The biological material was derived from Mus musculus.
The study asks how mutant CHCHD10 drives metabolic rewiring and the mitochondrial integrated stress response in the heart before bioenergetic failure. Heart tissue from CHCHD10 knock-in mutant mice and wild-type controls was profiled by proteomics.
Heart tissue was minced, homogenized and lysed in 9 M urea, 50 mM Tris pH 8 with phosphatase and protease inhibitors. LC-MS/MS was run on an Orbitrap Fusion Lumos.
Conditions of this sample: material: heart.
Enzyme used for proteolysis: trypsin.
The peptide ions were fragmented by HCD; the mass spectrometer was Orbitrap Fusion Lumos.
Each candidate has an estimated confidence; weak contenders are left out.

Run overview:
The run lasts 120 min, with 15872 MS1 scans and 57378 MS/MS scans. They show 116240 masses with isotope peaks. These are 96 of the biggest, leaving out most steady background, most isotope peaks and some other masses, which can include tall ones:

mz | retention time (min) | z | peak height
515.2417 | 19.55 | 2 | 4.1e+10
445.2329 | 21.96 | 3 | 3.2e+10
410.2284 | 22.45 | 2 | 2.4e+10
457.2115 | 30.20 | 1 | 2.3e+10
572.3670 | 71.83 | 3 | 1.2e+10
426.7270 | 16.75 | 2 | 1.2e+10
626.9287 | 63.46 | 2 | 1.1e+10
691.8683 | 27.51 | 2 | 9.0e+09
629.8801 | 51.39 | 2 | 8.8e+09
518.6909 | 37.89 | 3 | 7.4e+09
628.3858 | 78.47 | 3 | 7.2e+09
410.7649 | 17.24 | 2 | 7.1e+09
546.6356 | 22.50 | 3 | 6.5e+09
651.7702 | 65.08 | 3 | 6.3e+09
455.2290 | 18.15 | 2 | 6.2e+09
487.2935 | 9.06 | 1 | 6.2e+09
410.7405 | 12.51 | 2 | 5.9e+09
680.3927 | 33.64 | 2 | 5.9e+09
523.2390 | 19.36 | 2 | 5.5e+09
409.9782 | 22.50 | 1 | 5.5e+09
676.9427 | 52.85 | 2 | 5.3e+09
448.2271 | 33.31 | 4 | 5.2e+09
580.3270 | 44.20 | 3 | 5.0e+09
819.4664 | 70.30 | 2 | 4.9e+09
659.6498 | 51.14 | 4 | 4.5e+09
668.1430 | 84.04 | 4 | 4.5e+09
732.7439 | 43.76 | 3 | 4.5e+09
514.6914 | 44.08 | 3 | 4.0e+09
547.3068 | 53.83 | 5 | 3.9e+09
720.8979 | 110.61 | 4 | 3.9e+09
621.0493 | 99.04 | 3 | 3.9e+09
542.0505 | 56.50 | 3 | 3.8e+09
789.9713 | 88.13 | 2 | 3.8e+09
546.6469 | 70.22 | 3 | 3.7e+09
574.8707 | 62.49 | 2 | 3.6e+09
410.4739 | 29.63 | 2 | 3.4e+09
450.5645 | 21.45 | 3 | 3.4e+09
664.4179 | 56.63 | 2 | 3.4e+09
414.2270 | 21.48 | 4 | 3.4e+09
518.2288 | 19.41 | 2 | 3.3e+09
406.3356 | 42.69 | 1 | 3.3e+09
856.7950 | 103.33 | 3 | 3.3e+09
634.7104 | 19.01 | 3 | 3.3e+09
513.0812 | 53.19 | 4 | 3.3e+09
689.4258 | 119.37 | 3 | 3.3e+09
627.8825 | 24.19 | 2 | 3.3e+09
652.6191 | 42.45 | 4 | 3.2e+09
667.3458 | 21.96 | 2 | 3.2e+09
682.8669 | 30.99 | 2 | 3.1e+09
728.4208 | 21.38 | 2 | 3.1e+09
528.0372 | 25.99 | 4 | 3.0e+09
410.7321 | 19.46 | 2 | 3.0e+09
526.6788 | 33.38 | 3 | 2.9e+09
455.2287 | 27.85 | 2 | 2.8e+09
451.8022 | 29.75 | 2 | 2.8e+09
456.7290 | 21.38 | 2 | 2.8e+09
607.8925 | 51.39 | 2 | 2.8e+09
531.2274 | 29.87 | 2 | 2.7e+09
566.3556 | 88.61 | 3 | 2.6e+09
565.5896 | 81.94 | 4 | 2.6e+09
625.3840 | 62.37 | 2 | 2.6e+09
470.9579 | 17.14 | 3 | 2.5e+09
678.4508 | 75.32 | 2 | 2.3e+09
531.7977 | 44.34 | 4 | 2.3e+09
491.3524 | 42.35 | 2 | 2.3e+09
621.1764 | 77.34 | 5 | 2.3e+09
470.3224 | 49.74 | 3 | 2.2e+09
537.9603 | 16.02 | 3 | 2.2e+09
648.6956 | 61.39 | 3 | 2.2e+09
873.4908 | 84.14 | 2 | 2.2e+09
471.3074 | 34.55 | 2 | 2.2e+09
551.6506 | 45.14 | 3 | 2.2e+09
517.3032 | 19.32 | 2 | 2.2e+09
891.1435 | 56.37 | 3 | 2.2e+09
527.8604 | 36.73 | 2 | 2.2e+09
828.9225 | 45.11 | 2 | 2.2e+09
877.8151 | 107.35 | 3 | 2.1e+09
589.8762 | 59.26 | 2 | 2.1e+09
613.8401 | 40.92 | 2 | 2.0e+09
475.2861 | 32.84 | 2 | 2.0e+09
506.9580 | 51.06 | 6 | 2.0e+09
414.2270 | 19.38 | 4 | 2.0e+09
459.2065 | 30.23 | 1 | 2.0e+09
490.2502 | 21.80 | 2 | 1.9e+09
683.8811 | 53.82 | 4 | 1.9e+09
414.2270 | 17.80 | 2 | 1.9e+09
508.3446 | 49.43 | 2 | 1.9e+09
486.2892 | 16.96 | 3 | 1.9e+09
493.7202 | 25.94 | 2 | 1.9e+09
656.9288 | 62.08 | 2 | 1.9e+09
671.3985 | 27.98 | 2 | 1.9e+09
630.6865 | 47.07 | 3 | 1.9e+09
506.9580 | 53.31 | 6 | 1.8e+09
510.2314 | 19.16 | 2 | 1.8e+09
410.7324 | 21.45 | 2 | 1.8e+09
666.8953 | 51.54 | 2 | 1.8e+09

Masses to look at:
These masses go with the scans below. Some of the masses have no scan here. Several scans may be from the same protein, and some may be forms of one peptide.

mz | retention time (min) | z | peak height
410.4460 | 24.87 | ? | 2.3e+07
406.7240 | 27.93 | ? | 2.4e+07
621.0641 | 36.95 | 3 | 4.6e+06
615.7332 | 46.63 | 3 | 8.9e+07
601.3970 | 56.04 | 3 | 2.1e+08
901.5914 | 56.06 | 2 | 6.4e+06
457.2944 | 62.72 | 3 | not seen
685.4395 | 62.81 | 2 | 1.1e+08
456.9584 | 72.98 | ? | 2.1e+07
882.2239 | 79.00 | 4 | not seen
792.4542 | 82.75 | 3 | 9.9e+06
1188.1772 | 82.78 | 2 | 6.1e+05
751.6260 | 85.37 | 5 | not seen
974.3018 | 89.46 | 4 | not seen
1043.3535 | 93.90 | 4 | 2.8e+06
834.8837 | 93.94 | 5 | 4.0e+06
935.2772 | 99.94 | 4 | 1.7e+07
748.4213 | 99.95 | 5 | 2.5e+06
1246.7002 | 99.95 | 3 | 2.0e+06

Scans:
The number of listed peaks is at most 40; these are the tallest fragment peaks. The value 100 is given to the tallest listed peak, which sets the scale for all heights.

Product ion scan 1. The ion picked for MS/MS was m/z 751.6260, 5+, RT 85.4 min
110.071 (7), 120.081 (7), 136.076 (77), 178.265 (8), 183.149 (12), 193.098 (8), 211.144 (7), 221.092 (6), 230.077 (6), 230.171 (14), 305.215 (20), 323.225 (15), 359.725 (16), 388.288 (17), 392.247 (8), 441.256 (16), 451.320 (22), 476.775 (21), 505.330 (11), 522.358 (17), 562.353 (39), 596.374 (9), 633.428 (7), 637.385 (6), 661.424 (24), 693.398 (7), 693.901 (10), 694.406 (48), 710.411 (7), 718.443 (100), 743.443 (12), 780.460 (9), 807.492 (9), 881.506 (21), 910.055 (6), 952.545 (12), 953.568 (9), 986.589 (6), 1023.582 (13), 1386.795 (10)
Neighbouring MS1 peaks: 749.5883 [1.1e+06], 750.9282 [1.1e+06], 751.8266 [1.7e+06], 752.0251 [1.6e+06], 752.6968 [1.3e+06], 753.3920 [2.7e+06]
Candidate: (tmtpro)-SLGVGYAAVDNPIFYK(tmtpro)PNTAM(ox)LLGDAK(tmtpro) [good]
Explained peaks:
110.071 7 n/a
120.081 7 imm(F)
136.076 77 imm(Y)
178.265 8 n/a
183.149 12 internal-PI-CO
193.098 8 internal-GY-CO
211.144 7 internal-PI
221.092 6 internal-GY
230.077 6 internal-DN
230.171 14 n/a
305.215 20 cleaved tag
323.225 15 n/a
359.725 16 n/a
388.288 17 n/a
392.247 8 b1
441.256 16 n/a
451.320 22 y1
476.775 21 n/a
505.330 11 b2
522.358 17 y2
562.353 39 b3
596.374 9 internal-YK(tmtpro)
633.428 7 a4
637.385 6 y3
661.424 24 b4
693.398 7 n/a
693.901 10 n/a
694.406 48 y4
710.411 7 n/a
718.443 100 b5
743.443 12 internal-FYK(tmtpro)
780.460 9 n/a
807.492 9 y5
881.506 21 b6
910.055 6 n/a
952.545 12 b7
953.568 9 n/a
986.589 6 n/a
1023.582 13 b8
1386.795 10 y11-CH4SO

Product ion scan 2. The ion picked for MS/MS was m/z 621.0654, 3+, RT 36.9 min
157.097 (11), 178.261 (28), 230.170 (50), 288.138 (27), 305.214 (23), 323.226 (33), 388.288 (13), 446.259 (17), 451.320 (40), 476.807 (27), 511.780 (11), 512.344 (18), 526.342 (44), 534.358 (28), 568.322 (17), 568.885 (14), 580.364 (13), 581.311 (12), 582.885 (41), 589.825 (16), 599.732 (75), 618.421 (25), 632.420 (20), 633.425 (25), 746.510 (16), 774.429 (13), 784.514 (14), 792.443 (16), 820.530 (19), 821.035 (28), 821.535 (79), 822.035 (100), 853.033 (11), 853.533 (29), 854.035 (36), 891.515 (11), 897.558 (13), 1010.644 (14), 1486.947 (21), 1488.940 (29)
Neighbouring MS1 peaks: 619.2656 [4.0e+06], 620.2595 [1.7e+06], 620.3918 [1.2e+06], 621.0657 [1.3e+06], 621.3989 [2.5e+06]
Candidate: (tmtpro)-SK(tmtpro)QVIVM(ox)K(tmtpro) [firm]
Explained peaks:
157.097 11 n/a
178.261 28 n/a
230.170 50 n/a
288.138 27 n/a
305.214 23 cleaved tag
323.226 33 n/a
388.288 13 n/a
446.259 17 n/a
451.320 40 y1
476.807 27 b3²⁺
511.780 11 n/a
512.344 18 n/a
526.342 44 b4²⁺
534.358 28 y2-CH4SO
568.322 17 n/a
568.885 14 n/a
580.364 13 n/a
581.311 12 n/a
582.885 41 b5²⁺
589.825 16 n/a
599.732 75 p-CH4SO³⁺
618.421 25 n/a
632.420 20 b6²⁺
633.425 25 y3-CH4SO
746.510 16 y4-CH4SO
774.429 13 n/a
784.514 14 n/a
792.443 16 n/a
820.530 19 n/a
821.035 28 n/a
821.535 79 n/a
822.035 100 n/a
853.033 11 n/a
853.533 29 n/a
854.035 36 n/a
891.515 11 n/a
897.558 13 n/a
1010.644 14 n/a
1486.947 21 n/a
1488.940 29 n/a

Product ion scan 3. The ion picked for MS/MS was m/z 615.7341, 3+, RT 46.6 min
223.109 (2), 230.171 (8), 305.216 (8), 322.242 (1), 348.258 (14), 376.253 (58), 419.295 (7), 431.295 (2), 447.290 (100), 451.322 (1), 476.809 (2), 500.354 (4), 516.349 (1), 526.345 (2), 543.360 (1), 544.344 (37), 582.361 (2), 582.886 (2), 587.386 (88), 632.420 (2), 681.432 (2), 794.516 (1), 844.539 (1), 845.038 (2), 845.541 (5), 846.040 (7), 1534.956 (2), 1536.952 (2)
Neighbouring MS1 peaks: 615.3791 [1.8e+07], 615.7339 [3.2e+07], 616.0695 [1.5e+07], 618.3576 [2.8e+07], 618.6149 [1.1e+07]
Relative to scan 2, this peptide measures about 15.99 Da lighter. Recurring here: scan 2's b3²⁺, b4²⁺, b5²⁺, b6²⁺ and y1.
Candidate: (tmtpro)-SK(tmtpro)QVIVMK(tmtpro) [firm]
Explained peaks:
223.109 2 n/a
230.171 8 n/a
305.216 8 cleaved tag
322.242 1 n/a
348.258 14 n/a
376.253 58 n/a
419.295 7 n/a
431.295 2 n/a
447.290 100 n/a
451.322 1 y1
476.809 2 b3²⁺
500.354 4 n/a
516.349 1 n/a
526.345 2 b4²⁺
543.360 1 n/a
544.344 37 n/a
582.361 2 y2
582.886 2 b5²⁺
587.386 88 n/a
632.420 2 b6²⁺
681.432 2 y3
794.516 1 y4
844.539 1 n/a
845.038 2 n/a
845.541 5 n/a
846.040 7 n/a
1534.956 2 n/a
1536.952 2 n/a

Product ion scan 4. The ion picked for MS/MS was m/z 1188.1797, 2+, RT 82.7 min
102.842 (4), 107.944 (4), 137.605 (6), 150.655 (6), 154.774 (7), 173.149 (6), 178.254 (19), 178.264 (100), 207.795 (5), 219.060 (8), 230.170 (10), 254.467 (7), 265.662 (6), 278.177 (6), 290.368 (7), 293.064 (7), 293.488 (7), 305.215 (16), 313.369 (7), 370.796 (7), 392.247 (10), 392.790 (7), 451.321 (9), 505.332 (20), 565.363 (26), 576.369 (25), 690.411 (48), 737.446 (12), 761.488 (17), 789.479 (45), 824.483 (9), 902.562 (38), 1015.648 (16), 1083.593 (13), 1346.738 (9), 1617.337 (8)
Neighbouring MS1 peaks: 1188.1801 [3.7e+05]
Candidate: (tmtpro)-SLANVILGGYGTTSTAGGK(tmtpro) [firm]
Explained peaks:
102.842 4 n/a
107.944 4 n/a
137.605 6 n/a
150.655 6 n/a
154.774 7 n/a
173.149 6 n/a
178.254 19 n/a
178.264 100 n/a
207.795 5 n/a
219.060 8 n/a
230.170 10 n/a
254.467 7 n/a
265.662 6 n/a
278.177 6 n/a
290.368 7 n/a
293.064 7 n/a
293.488 7 n/a
305.215 16 cleaved tag
313.369 7 n/a
370.796 7 n/a
392.247 10 b1
392.790 7 n/a
451.321 9 y1
505.332 20 b2
565.363 26 y3
576.369 25 b3
690.411 48 b4
737.446 12 y5
761.488 17 a5
789.479 45 b5
824.483 9 y6
902.562 38 b6
1015.648 16 b7
1083.593 13 y9
1346.738 9 n/a
1617.337 8 n/a

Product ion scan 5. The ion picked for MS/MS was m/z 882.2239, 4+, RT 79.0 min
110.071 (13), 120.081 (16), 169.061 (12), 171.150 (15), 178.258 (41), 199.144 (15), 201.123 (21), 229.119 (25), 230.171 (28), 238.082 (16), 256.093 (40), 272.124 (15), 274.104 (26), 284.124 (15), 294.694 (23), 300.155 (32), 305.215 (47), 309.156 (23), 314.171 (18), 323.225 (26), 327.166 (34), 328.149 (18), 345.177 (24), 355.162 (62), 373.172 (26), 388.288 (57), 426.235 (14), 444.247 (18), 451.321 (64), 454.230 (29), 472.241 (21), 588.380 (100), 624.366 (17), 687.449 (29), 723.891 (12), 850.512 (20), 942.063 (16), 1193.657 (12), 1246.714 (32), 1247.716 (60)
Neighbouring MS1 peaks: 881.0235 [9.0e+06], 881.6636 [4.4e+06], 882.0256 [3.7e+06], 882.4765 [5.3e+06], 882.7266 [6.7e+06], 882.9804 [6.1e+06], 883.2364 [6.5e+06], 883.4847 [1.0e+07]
Candidate: EGSVVVDLAAEAGGNFETTK(tmtpro)PGELYVHK(tmtpro) [good]
Explained peaks:
110.071 13 imm(H)
120.081 16 imm(F)
169.061 12 b2-H2O
171.150 15 internal-VV-CO
178.258 41 n/a
199.144 15 internal-VV
201.123 21 internal-DL-CO
229.119 25 internal-DL
230.171 28 n/a
238.082 16 n/a
256.093 40 b3-H2O
272.124 15 internal-AAE
274.104 26 b3
284.124 15 internal-PGE
294.694 23 y2²⁺
300.155 32 internal-DLA
305.215 47 cleaved tag
309.156 23 n/a
314.171 18 internal-VVD
323.225 26 n/a
327.166 34 n/a
328.149 18 n/a
345.177 24 a4
355.162 62 b4-H2O
373.172 26 b4
388.288 57 n/a
426.235 14 n/a
444.247 18 a5
451.321 64 y1
454.230 29 b5-H2O
472.241 21 b5
588.380 100 y2
624.366 17 n/a
687.449 29 y3
723.891 12 n/a
850.512 20 y4
942.063 16 n/a
1193.657 12 n/a
1246.714 32 y8
1247.716 60 n/a

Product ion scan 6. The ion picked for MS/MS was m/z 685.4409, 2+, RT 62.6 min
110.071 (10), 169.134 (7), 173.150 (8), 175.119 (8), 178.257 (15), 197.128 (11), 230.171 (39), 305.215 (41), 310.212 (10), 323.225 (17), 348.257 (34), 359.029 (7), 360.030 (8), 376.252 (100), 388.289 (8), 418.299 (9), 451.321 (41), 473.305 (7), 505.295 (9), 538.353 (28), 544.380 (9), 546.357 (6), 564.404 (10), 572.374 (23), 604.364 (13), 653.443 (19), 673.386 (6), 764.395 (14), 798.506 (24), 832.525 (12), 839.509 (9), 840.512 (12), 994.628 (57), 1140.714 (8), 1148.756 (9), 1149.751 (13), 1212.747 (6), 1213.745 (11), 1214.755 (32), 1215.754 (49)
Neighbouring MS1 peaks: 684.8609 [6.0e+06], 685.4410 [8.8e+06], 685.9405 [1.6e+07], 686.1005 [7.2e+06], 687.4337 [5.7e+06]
Candidate: (tmtpro)-APVLFSK(tmtpro) [good]
Explained peaks:
110.071 10 n/a
169.134 7 internal-PV-CO
173.150 8 n/a
175.119 8 n/a
178.257 15 n/a
197.128 11 internal-PV
230.171 39 n/a
305.215 41 cleaved tag
310.212 10 internal-PVL
323.225 17 n/a
348.257 34 a1
359.029 7 n/a
360.030 8 n/a
376.252 100 b1
388.289 8 n/a
418.299 9 n/a
451.321 41 y1
473.305 7 b2
505.295 9 n/a
538.353 28 y2
544.380 9 a3
546.357 6 n/a
564.404 10 n/a
572.374 23 b3
604.364 13 n/a
653.443 19 n/a
673.386 6 n/a
764.395 14 n/a
798.506 24 y4
832.525 12 b5
839.509 9 n/a
840.512 12 n/a
994.628 57 y6
1140.714 8 n/a
1148.756 9 n/a
1149.751 13 n/a
1212.747 6 n/a
1213.745 11 n/a
1214.755 32 n/a
1215.754 49 n/a

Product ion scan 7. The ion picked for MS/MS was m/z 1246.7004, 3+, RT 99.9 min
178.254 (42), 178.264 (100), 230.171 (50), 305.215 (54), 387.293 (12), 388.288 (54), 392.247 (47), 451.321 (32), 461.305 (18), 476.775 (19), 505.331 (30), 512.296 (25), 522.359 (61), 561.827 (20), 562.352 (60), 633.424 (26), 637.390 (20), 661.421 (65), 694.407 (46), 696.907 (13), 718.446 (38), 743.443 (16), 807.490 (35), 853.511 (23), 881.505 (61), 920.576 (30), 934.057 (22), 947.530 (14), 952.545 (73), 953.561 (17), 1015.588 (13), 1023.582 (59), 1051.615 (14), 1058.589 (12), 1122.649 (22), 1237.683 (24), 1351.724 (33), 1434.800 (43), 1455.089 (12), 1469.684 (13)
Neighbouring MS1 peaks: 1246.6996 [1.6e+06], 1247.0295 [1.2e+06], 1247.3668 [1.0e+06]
Against scan 1, the neutral mass is about 16.01 Da lighter. Shared peaks include that scan's b6, b7, b8, y1, y2, y3, y4 and y5.
Candidate: (tmtpro)-SLGVGYAAVDNPIFYK(tmtpro)PNTAMLLGDAK(tmtpro) [firm]
Explained peaks:
178.254 42 n/a
178.264 100 n/a
230.171 50 n/a
305.215 54 cleaved tag
387.293 12 n/a
388.288 54 n/a
392.247 47 b1
451.321 32 y1
461.305 18 n/a
476.775 19 n/a
505.331 30 b2
512.296 25 n/a
522.359 61 y2
561.827 20 y8²⁺
562.352 60 b3
633.424 26 a4
637.390 20 y3
661.421 65 b4
694.407 46 y4
696.907 13 n/a
718.446 38 b5
743.443 16 internal-FYK(tmtpro)
807.490 35 y5
853.511 23 a6
881.505 61 b6
920.576 30 y6
934.057 22 y12²⁺
947.530 14 n/a
952.545 73 b7
953.561 17 n/a
1015.588 13 y13²⁺
1023.582 59 b8
1051.615 14 y7
1058.589 12 n/a
1122.649 22 b9
1237.683 24 b10
1351.724 33 b11
1434.800 43 y11
1455.089 12 n/a
1469.684 13 n/a

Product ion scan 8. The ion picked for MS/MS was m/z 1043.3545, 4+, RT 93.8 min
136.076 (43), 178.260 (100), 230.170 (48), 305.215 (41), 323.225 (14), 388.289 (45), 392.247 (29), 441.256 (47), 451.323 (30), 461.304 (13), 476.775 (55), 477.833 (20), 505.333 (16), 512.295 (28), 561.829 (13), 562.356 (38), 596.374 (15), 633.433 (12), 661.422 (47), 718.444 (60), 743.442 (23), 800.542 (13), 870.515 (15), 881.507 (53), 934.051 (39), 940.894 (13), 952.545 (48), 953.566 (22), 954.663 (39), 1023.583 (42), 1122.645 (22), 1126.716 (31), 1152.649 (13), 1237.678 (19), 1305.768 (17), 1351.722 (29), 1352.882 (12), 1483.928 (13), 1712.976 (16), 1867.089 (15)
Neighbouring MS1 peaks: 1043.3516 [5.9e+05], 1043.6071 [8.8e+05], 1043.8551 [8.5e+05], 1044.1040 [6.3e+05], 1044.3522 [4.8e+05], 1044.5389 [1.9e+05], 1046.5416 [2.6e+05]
Relative to scan 7, the neutral mass is about 432.31 Da heavier. Shared peaks include scan 7's b5, b6, b7, b8, b9, b10, b11 and y1. Moved by the same mass: scan 7's y2 to 954.663 (y3 here), y4 to 1126.716 (y5 here), y6 to 1352.882 (y7 here), y7 to 1483.928 (y8 here), y11 to 1867.089 (y12 here).
Candidate: (tmtpro)-SLGVGYAAVDNPIFYK(tmtpro)PNTAMLLGDAK(tmtpro)K(tmtpro) [firm]
Explained peaks:
136.076 43 imm(Y)
178.260 100 n/a
230.170 48 n/a
305.215 41 cleaved tag
323.225 14 n/a
388.289 45 n/a
392.247 29 b1
441.256 47 n/a
451.323 30 y1
461.304 13 n/a
476.775 55 n/a
477.833 20 y3²⁺
505.333 16 b2
512.295 28 n/a
561.829 13 n/a
562.356 38 b3
596.374 15 internal-YK(tmtpro)
633.433 12 n/a
661.422 47 b4
718.444 60 b5
743.442 23 internal-FYK(tmtpro)
800.542 13 n/a
870.515 15 y15³⁺
881.507 53 b6
934.051 39 y12²⁺
940.894 13 n/a
952.545 48 b7
953.566 22 n/a
954.663 39 y3
1023.583 42 b8
1122.645 22 b9
1126.716 31 y5
1152.649 13 b16²⁺
1237.678 19 b10
1305.768 17 n/a
1351.722 29 b11
1352.882 12 y7
1483.928 13 y8
1712.976 16 n/a
1867.089 15 y12

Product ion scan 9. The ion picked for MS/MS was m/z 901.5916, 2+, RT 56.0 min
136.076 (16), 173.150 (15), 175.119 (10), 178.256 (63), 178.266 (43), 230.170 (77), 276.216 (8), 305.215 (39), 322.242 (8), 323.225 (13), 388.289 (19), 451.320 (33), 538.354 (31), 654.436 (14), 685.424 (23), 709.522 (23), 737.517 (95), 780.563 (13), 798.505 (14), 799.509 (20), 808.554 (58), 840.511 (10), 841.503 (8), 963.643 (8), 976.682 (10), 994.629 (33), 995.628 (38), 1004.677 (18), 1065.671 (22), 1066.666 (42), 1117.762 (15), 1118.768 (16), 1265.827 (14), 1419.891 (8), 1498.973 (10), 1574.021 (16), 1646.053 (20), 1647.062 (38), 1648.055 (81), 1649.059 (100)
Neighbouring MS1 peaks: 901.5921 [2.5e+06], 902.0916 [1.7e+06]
Against scan 6, the neutral mass is about 432.30 Da heavier. Recurring here: that scan's y1, y2, y4 and y6. Moved by the same mass: scan 6's b1 to 808.554 (b2 here), b3 to 1004.677 (b4 here).
Candidate: (tmtpro)-K(tmtpro)APVLFSK(tmtpro) [firm]
Explained peaks:
136.076 16 n/a
173.150 15 n/a
175.119 10 n/a
178.256 63 n/a
178.266 43 n/a
230.170 77 n/a
276.216 8 n/a
305.215 39 cleaved tag
322.242 8 n/a
323.225 13 n/a
388.289 19 n/a
451.320 33 y1
538.354 31 y2
654.436 14 n/a
685.424 23 y3
709.522 23 a1
737.517 95 b1
780.563 13 a2
798.505 14 y4
799.509 20 n/a
808.554 58 b2
840.511 10 n/a
841.503 8 n/a
963.643 8 n/a
976.682 10 a4
994.629 33 y6
995.628 38 y6 isotope
1004.677 18 b4
1065.671 22 y7
1066.666 42 n/a
1117.762 15 b5
1118.768 16 b5 isotope
1265.827 14 n/a
1419.891 8 n/a
1498.973 10 n/a
1574.021 16 n/a
1646.053 20 n/a
1647.062 38 n/a
1648.055 81 n/a
1649.059 100 n/a

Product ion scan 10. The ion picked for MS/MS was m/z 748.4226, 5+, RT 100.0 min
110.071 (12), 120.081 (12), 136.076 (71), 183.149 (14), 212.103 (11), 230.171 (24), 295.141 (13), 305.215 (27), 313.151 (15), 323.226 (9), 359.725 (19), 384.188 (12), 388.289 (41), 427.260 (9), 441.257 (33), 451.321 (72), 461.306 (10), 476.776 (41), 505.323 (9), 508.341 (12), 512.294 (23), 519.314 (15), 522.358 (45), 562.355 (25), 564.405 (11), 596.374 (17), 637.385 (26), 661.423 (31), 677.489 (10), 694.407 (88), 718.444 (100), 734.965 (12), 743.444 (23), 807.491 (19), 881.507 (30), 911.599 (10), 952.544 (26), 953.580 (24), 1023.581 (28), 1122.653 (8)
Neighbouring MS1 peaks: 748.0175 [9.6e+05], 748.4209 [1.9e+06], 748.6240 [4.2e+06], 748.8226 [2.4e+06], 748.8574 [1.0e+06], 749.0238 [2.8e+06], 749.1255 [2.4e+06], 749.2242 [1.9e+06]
Same neutral mass as scan 7, at another charge and at about the same time. The peaks in common include scan 7's b7, b8, b9, y1, y2, y3, y4 and y5.
Candidate: (tmtpro)-SLGVGYAAVDNPIFYK(tmtpro)PNTAMLLGDAK(tmtpro) [firm]
Explained peaks:
110.071 12 n/a
120.081 12 imm(F)
136.076 71 imm(Y)
183.149 14 n/a
212.103 11 internal-NP
230.171 24 n/a
295.141 13 internal-PNT-H2O
305.215 27 cleaved tag
313.151 15 internal-PNT
323.226 9 n/a
359.725 19 n/a
384.188 12 internal-PNTA
388.289 41 n/a
427.260 9 n/a
441.257 33 n/a
451.321 72 y1
461.306 10 n/a
476.776 41 n/a
505.323 9 n/a
508.341 12 n/a
512.294 23 n/a
519.314 15 n/a
522.358 45 y2
562.355 25 b3
564.405 11 n/a
596.374 17 internal-YK(tmtpro)
637.385 26 y3
661.423 31 b4
677.489 10 n/a
694.407 88 y4
718.444 100 b5
734.965 12 n/a
743.444 23 internal-FYK(tmtpro)
807.491 19 y5
881.507 30 b6
911.599 10 n/a
952.544 26 b7
953.580 24 internal-PIFYK(tmtpro)
1023.581 28 b8
1122.653 8 b9

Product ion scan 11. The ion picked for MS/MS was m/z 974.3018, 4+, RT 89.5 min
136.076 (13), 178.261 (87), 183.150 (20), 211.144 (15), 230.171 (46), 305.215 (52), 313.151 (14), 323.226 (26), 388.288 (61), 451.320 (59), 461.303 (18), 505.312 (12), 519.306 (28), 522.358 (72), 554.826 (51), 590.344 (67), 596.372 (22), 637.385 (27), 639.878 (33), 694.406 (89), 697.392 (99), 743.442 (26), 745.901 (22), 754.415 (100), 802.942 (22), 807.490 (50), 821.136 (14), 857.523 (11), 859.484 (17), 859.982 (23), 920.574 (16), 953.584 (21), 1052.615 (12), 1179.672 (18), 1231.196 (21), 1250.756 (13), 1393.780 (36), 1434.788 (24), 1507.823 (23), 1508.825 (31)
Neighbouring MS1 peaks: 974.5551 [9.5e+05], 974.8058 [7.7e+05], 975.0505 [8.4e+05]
Relative to scan 7, the neutral mass is about 156.10 Da heavier. The peaks in common include scan 7's y1, y2, y3, y4, y5, y6 and y11. Moved by the same mass: that scan's b8 to 1179.672 (b9 here), b10 to 1393.780 (b11 here), b11 to 1507.823 (b12 here).
Candidate: (tmtpro)-RSLGVGYAAVDNPIFYK(tmtpro)PNTAMLLGDAK(tmtpro) [firm]
Explained peaks:
136.076 13 imm(Y)
178.261 87 n/a
183.150 20 internal-PI-CO
211.144 15 internal-PI
230.171 46 n/a
305.215 52 cleaved tag
313.151 14 internal-PNT
323.226 26 n/a
388.288 61 n/a
451.320 59 y1
461.303 18 n/a
505.312 12 n/a
519.306 28 b7²⁺
522.358 72 y2
554.826 51 b8²⁺
590.344 67 b9²⁺
596.372 22 internal-YK(tmtpro)
637.385 27 y3
639.878 33 b10²⁺
694.406 89 y4
697.392 99 b11²⁺
743.442 26 internal-FYK(tmtpro)
745.901 22 b12-NH3²⁺
754.415 100 b12²⁺
802.942 22 b13²⁺
807.490 50 y5
821.136 14 n/a
857.523 11 b6-NH3
859.484 17 b14²⁺
859.982 23 b14²⁺ isotope
920.574 16 y6
953.584 21 internal-PIFYK(tmtpro)
1052.615 12 n/a
1179.672 18 b9
1231.196 21 n/a
1250.756 13 n/a
1393.780 36 b11
1434.788 24 y11
1507.823 23 b12
1508.825 31 b12 isotope

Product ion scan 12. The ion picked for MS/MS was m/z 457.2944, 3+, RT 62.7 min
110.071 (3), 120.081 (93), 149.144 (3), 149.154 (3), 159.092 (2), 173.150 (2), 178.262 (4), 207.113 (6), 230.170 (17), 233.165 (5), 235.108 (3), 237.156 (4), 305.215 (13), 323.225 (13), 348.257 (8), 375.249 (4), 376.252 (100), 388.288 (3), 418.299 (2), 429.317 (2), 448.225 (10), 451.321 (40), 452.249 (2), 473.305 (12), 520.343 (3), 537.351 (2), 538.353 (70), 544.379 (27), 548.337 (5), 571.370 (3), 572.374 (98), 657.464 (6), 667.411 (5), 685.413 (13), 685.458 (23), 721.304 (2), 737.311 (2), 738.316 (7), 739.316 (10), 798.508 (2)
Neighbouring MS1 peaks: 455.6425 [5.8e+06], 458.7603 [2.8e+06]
The same neutral mass as scan 6, in a different charge state and at about the same time. The peaks in common include scan 6's b1, b2, b3, y1, y2 and y4.
Candidate: (tmtpro)-APVLFSK(tmtpro) [firm]
Explained peaks:
110.071 3 n/a
120.081 93 imm(F)
149.144 3 n/a
149.154 3 n/a
159.092 2 n/a
173.150 2 n/a
178.262 4 n/a
207.113 6 internal-FS-CO
230.170 17 n/a
233.165 5 n/a
235.108 3 internal-FS
237.156 4 n/a
305.215 13 cleaved tag
323.225 13 n/a
348.257 8 a1
375.249 4 n/a
376.252 100 b1
388.288 3 n/a
418.299 2 n/a
429.317 2 n/a
448.225 10 n/a
451.321 40 y1
452.249 2 n/a
473.305 12 b2
520.343 3 y2-H2O
537.351 2 n/a
538.353 70 y2
544.379 27 a3
548.337 5 n/a
571.370 3 n/a
572.374 98 b3
657.464 6 a4
667.411 5 y3-H2O
685.413 13 n/a
685.458 23 b4
721.304 2 n/a
737.311 2 n/a
738.316 7 n/a
739.316 10 n/a
798.508 2 y4

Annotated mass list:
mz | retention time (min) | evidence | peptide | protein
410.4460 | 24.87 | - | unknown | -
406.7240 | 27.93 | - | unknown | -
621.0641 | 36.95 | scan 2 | (tmtpro)-SK(tmtpro)QVIVM(ox)K(tmtpro) | Nnt
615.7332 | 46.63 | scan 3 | (tmtpro)-SK(tmtpro)QVIVMK(tmtpro) | Nnt
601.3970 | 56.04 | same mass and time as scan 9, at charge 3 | (tmtpro)-K(tmtpro)APVLFSK(tmtpro) | Nnt
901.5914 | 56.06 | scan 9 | (tmtpro)-K(tmtpro)APVLFSK(tmtpro) | Nnt
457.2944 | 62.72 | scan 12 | (tmtpro)-APVLFSK(tmtpro) | Nnt
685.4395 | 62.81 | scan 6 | (tmtpro)-APVLFSK(tmtpro) | Nnt
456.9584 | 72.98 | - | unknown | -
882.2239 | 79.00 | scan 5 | EGSVVVDLAAEAGGNFETTK(tmtpro)PGELYVHK(tmtpro) | Nnt
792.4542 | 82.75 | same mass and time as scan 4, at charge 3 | (tmtpro)-SLANVILGGYGTTSTAGGK(tmtpro) | Nnt
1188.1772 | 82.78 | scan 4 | (tmtpro)-SLANVILGGYGTTSTAGGK(tmtpro) | Nnt
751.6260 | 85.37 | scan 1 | (tmtpro)-SLGVGYAAVDNPIFYK(tmtpro)PNTAM(ox)LLGDAK(tmtpro) | Nnt
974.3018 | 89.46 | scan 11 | (tmtpro)-RSLGVGYAAVDNPIFYK(tmtpro)PNTAMLLGDAK(tmtpro) | Nnt
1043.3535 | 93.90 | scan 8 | (tmtpro)-SLGVGYAAVDNPIFYK(tmtpro)PNTAMLLGDAK(tmtpro)K(tmtpro) | Nnt
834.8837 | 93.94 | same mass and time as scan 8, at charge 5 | (tmtpro)-SLGVGYAAVDNPIFYK(tmtpro)PNTAMLLGDAK(tmtpro)K(tmtpro) | Nnt
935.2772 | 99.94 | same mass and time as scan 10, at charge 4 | (tmtpro)-SLGVGYAAVDNPIFYK(tmtpro)PNTAMLLGDAK(tmtpro) | Nnt
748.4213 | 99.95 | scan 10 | (tmtpro)-SLGVGYAAVDNPIFYK(tmtpro)PNTAMLLGDAK(tmtpro) | Nnt
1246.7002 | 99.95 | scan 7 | (tmtpro)-SLGVGYAAVDNPIFYK(tmtpro)PNTAMLLGDAK(tmtpro) | Nnt

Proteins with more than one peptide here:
- Scans 1, 2, 3, 4, 5, 6, 7, 8, 9, 10, 11 and 12: 8 peptides of NAD(P) transhydrogenase, mitochondrial (Nnt, Q61941). These scans cover residues 324-331, 339-366, 883-901 and 1035-1071 of its 1086 residues.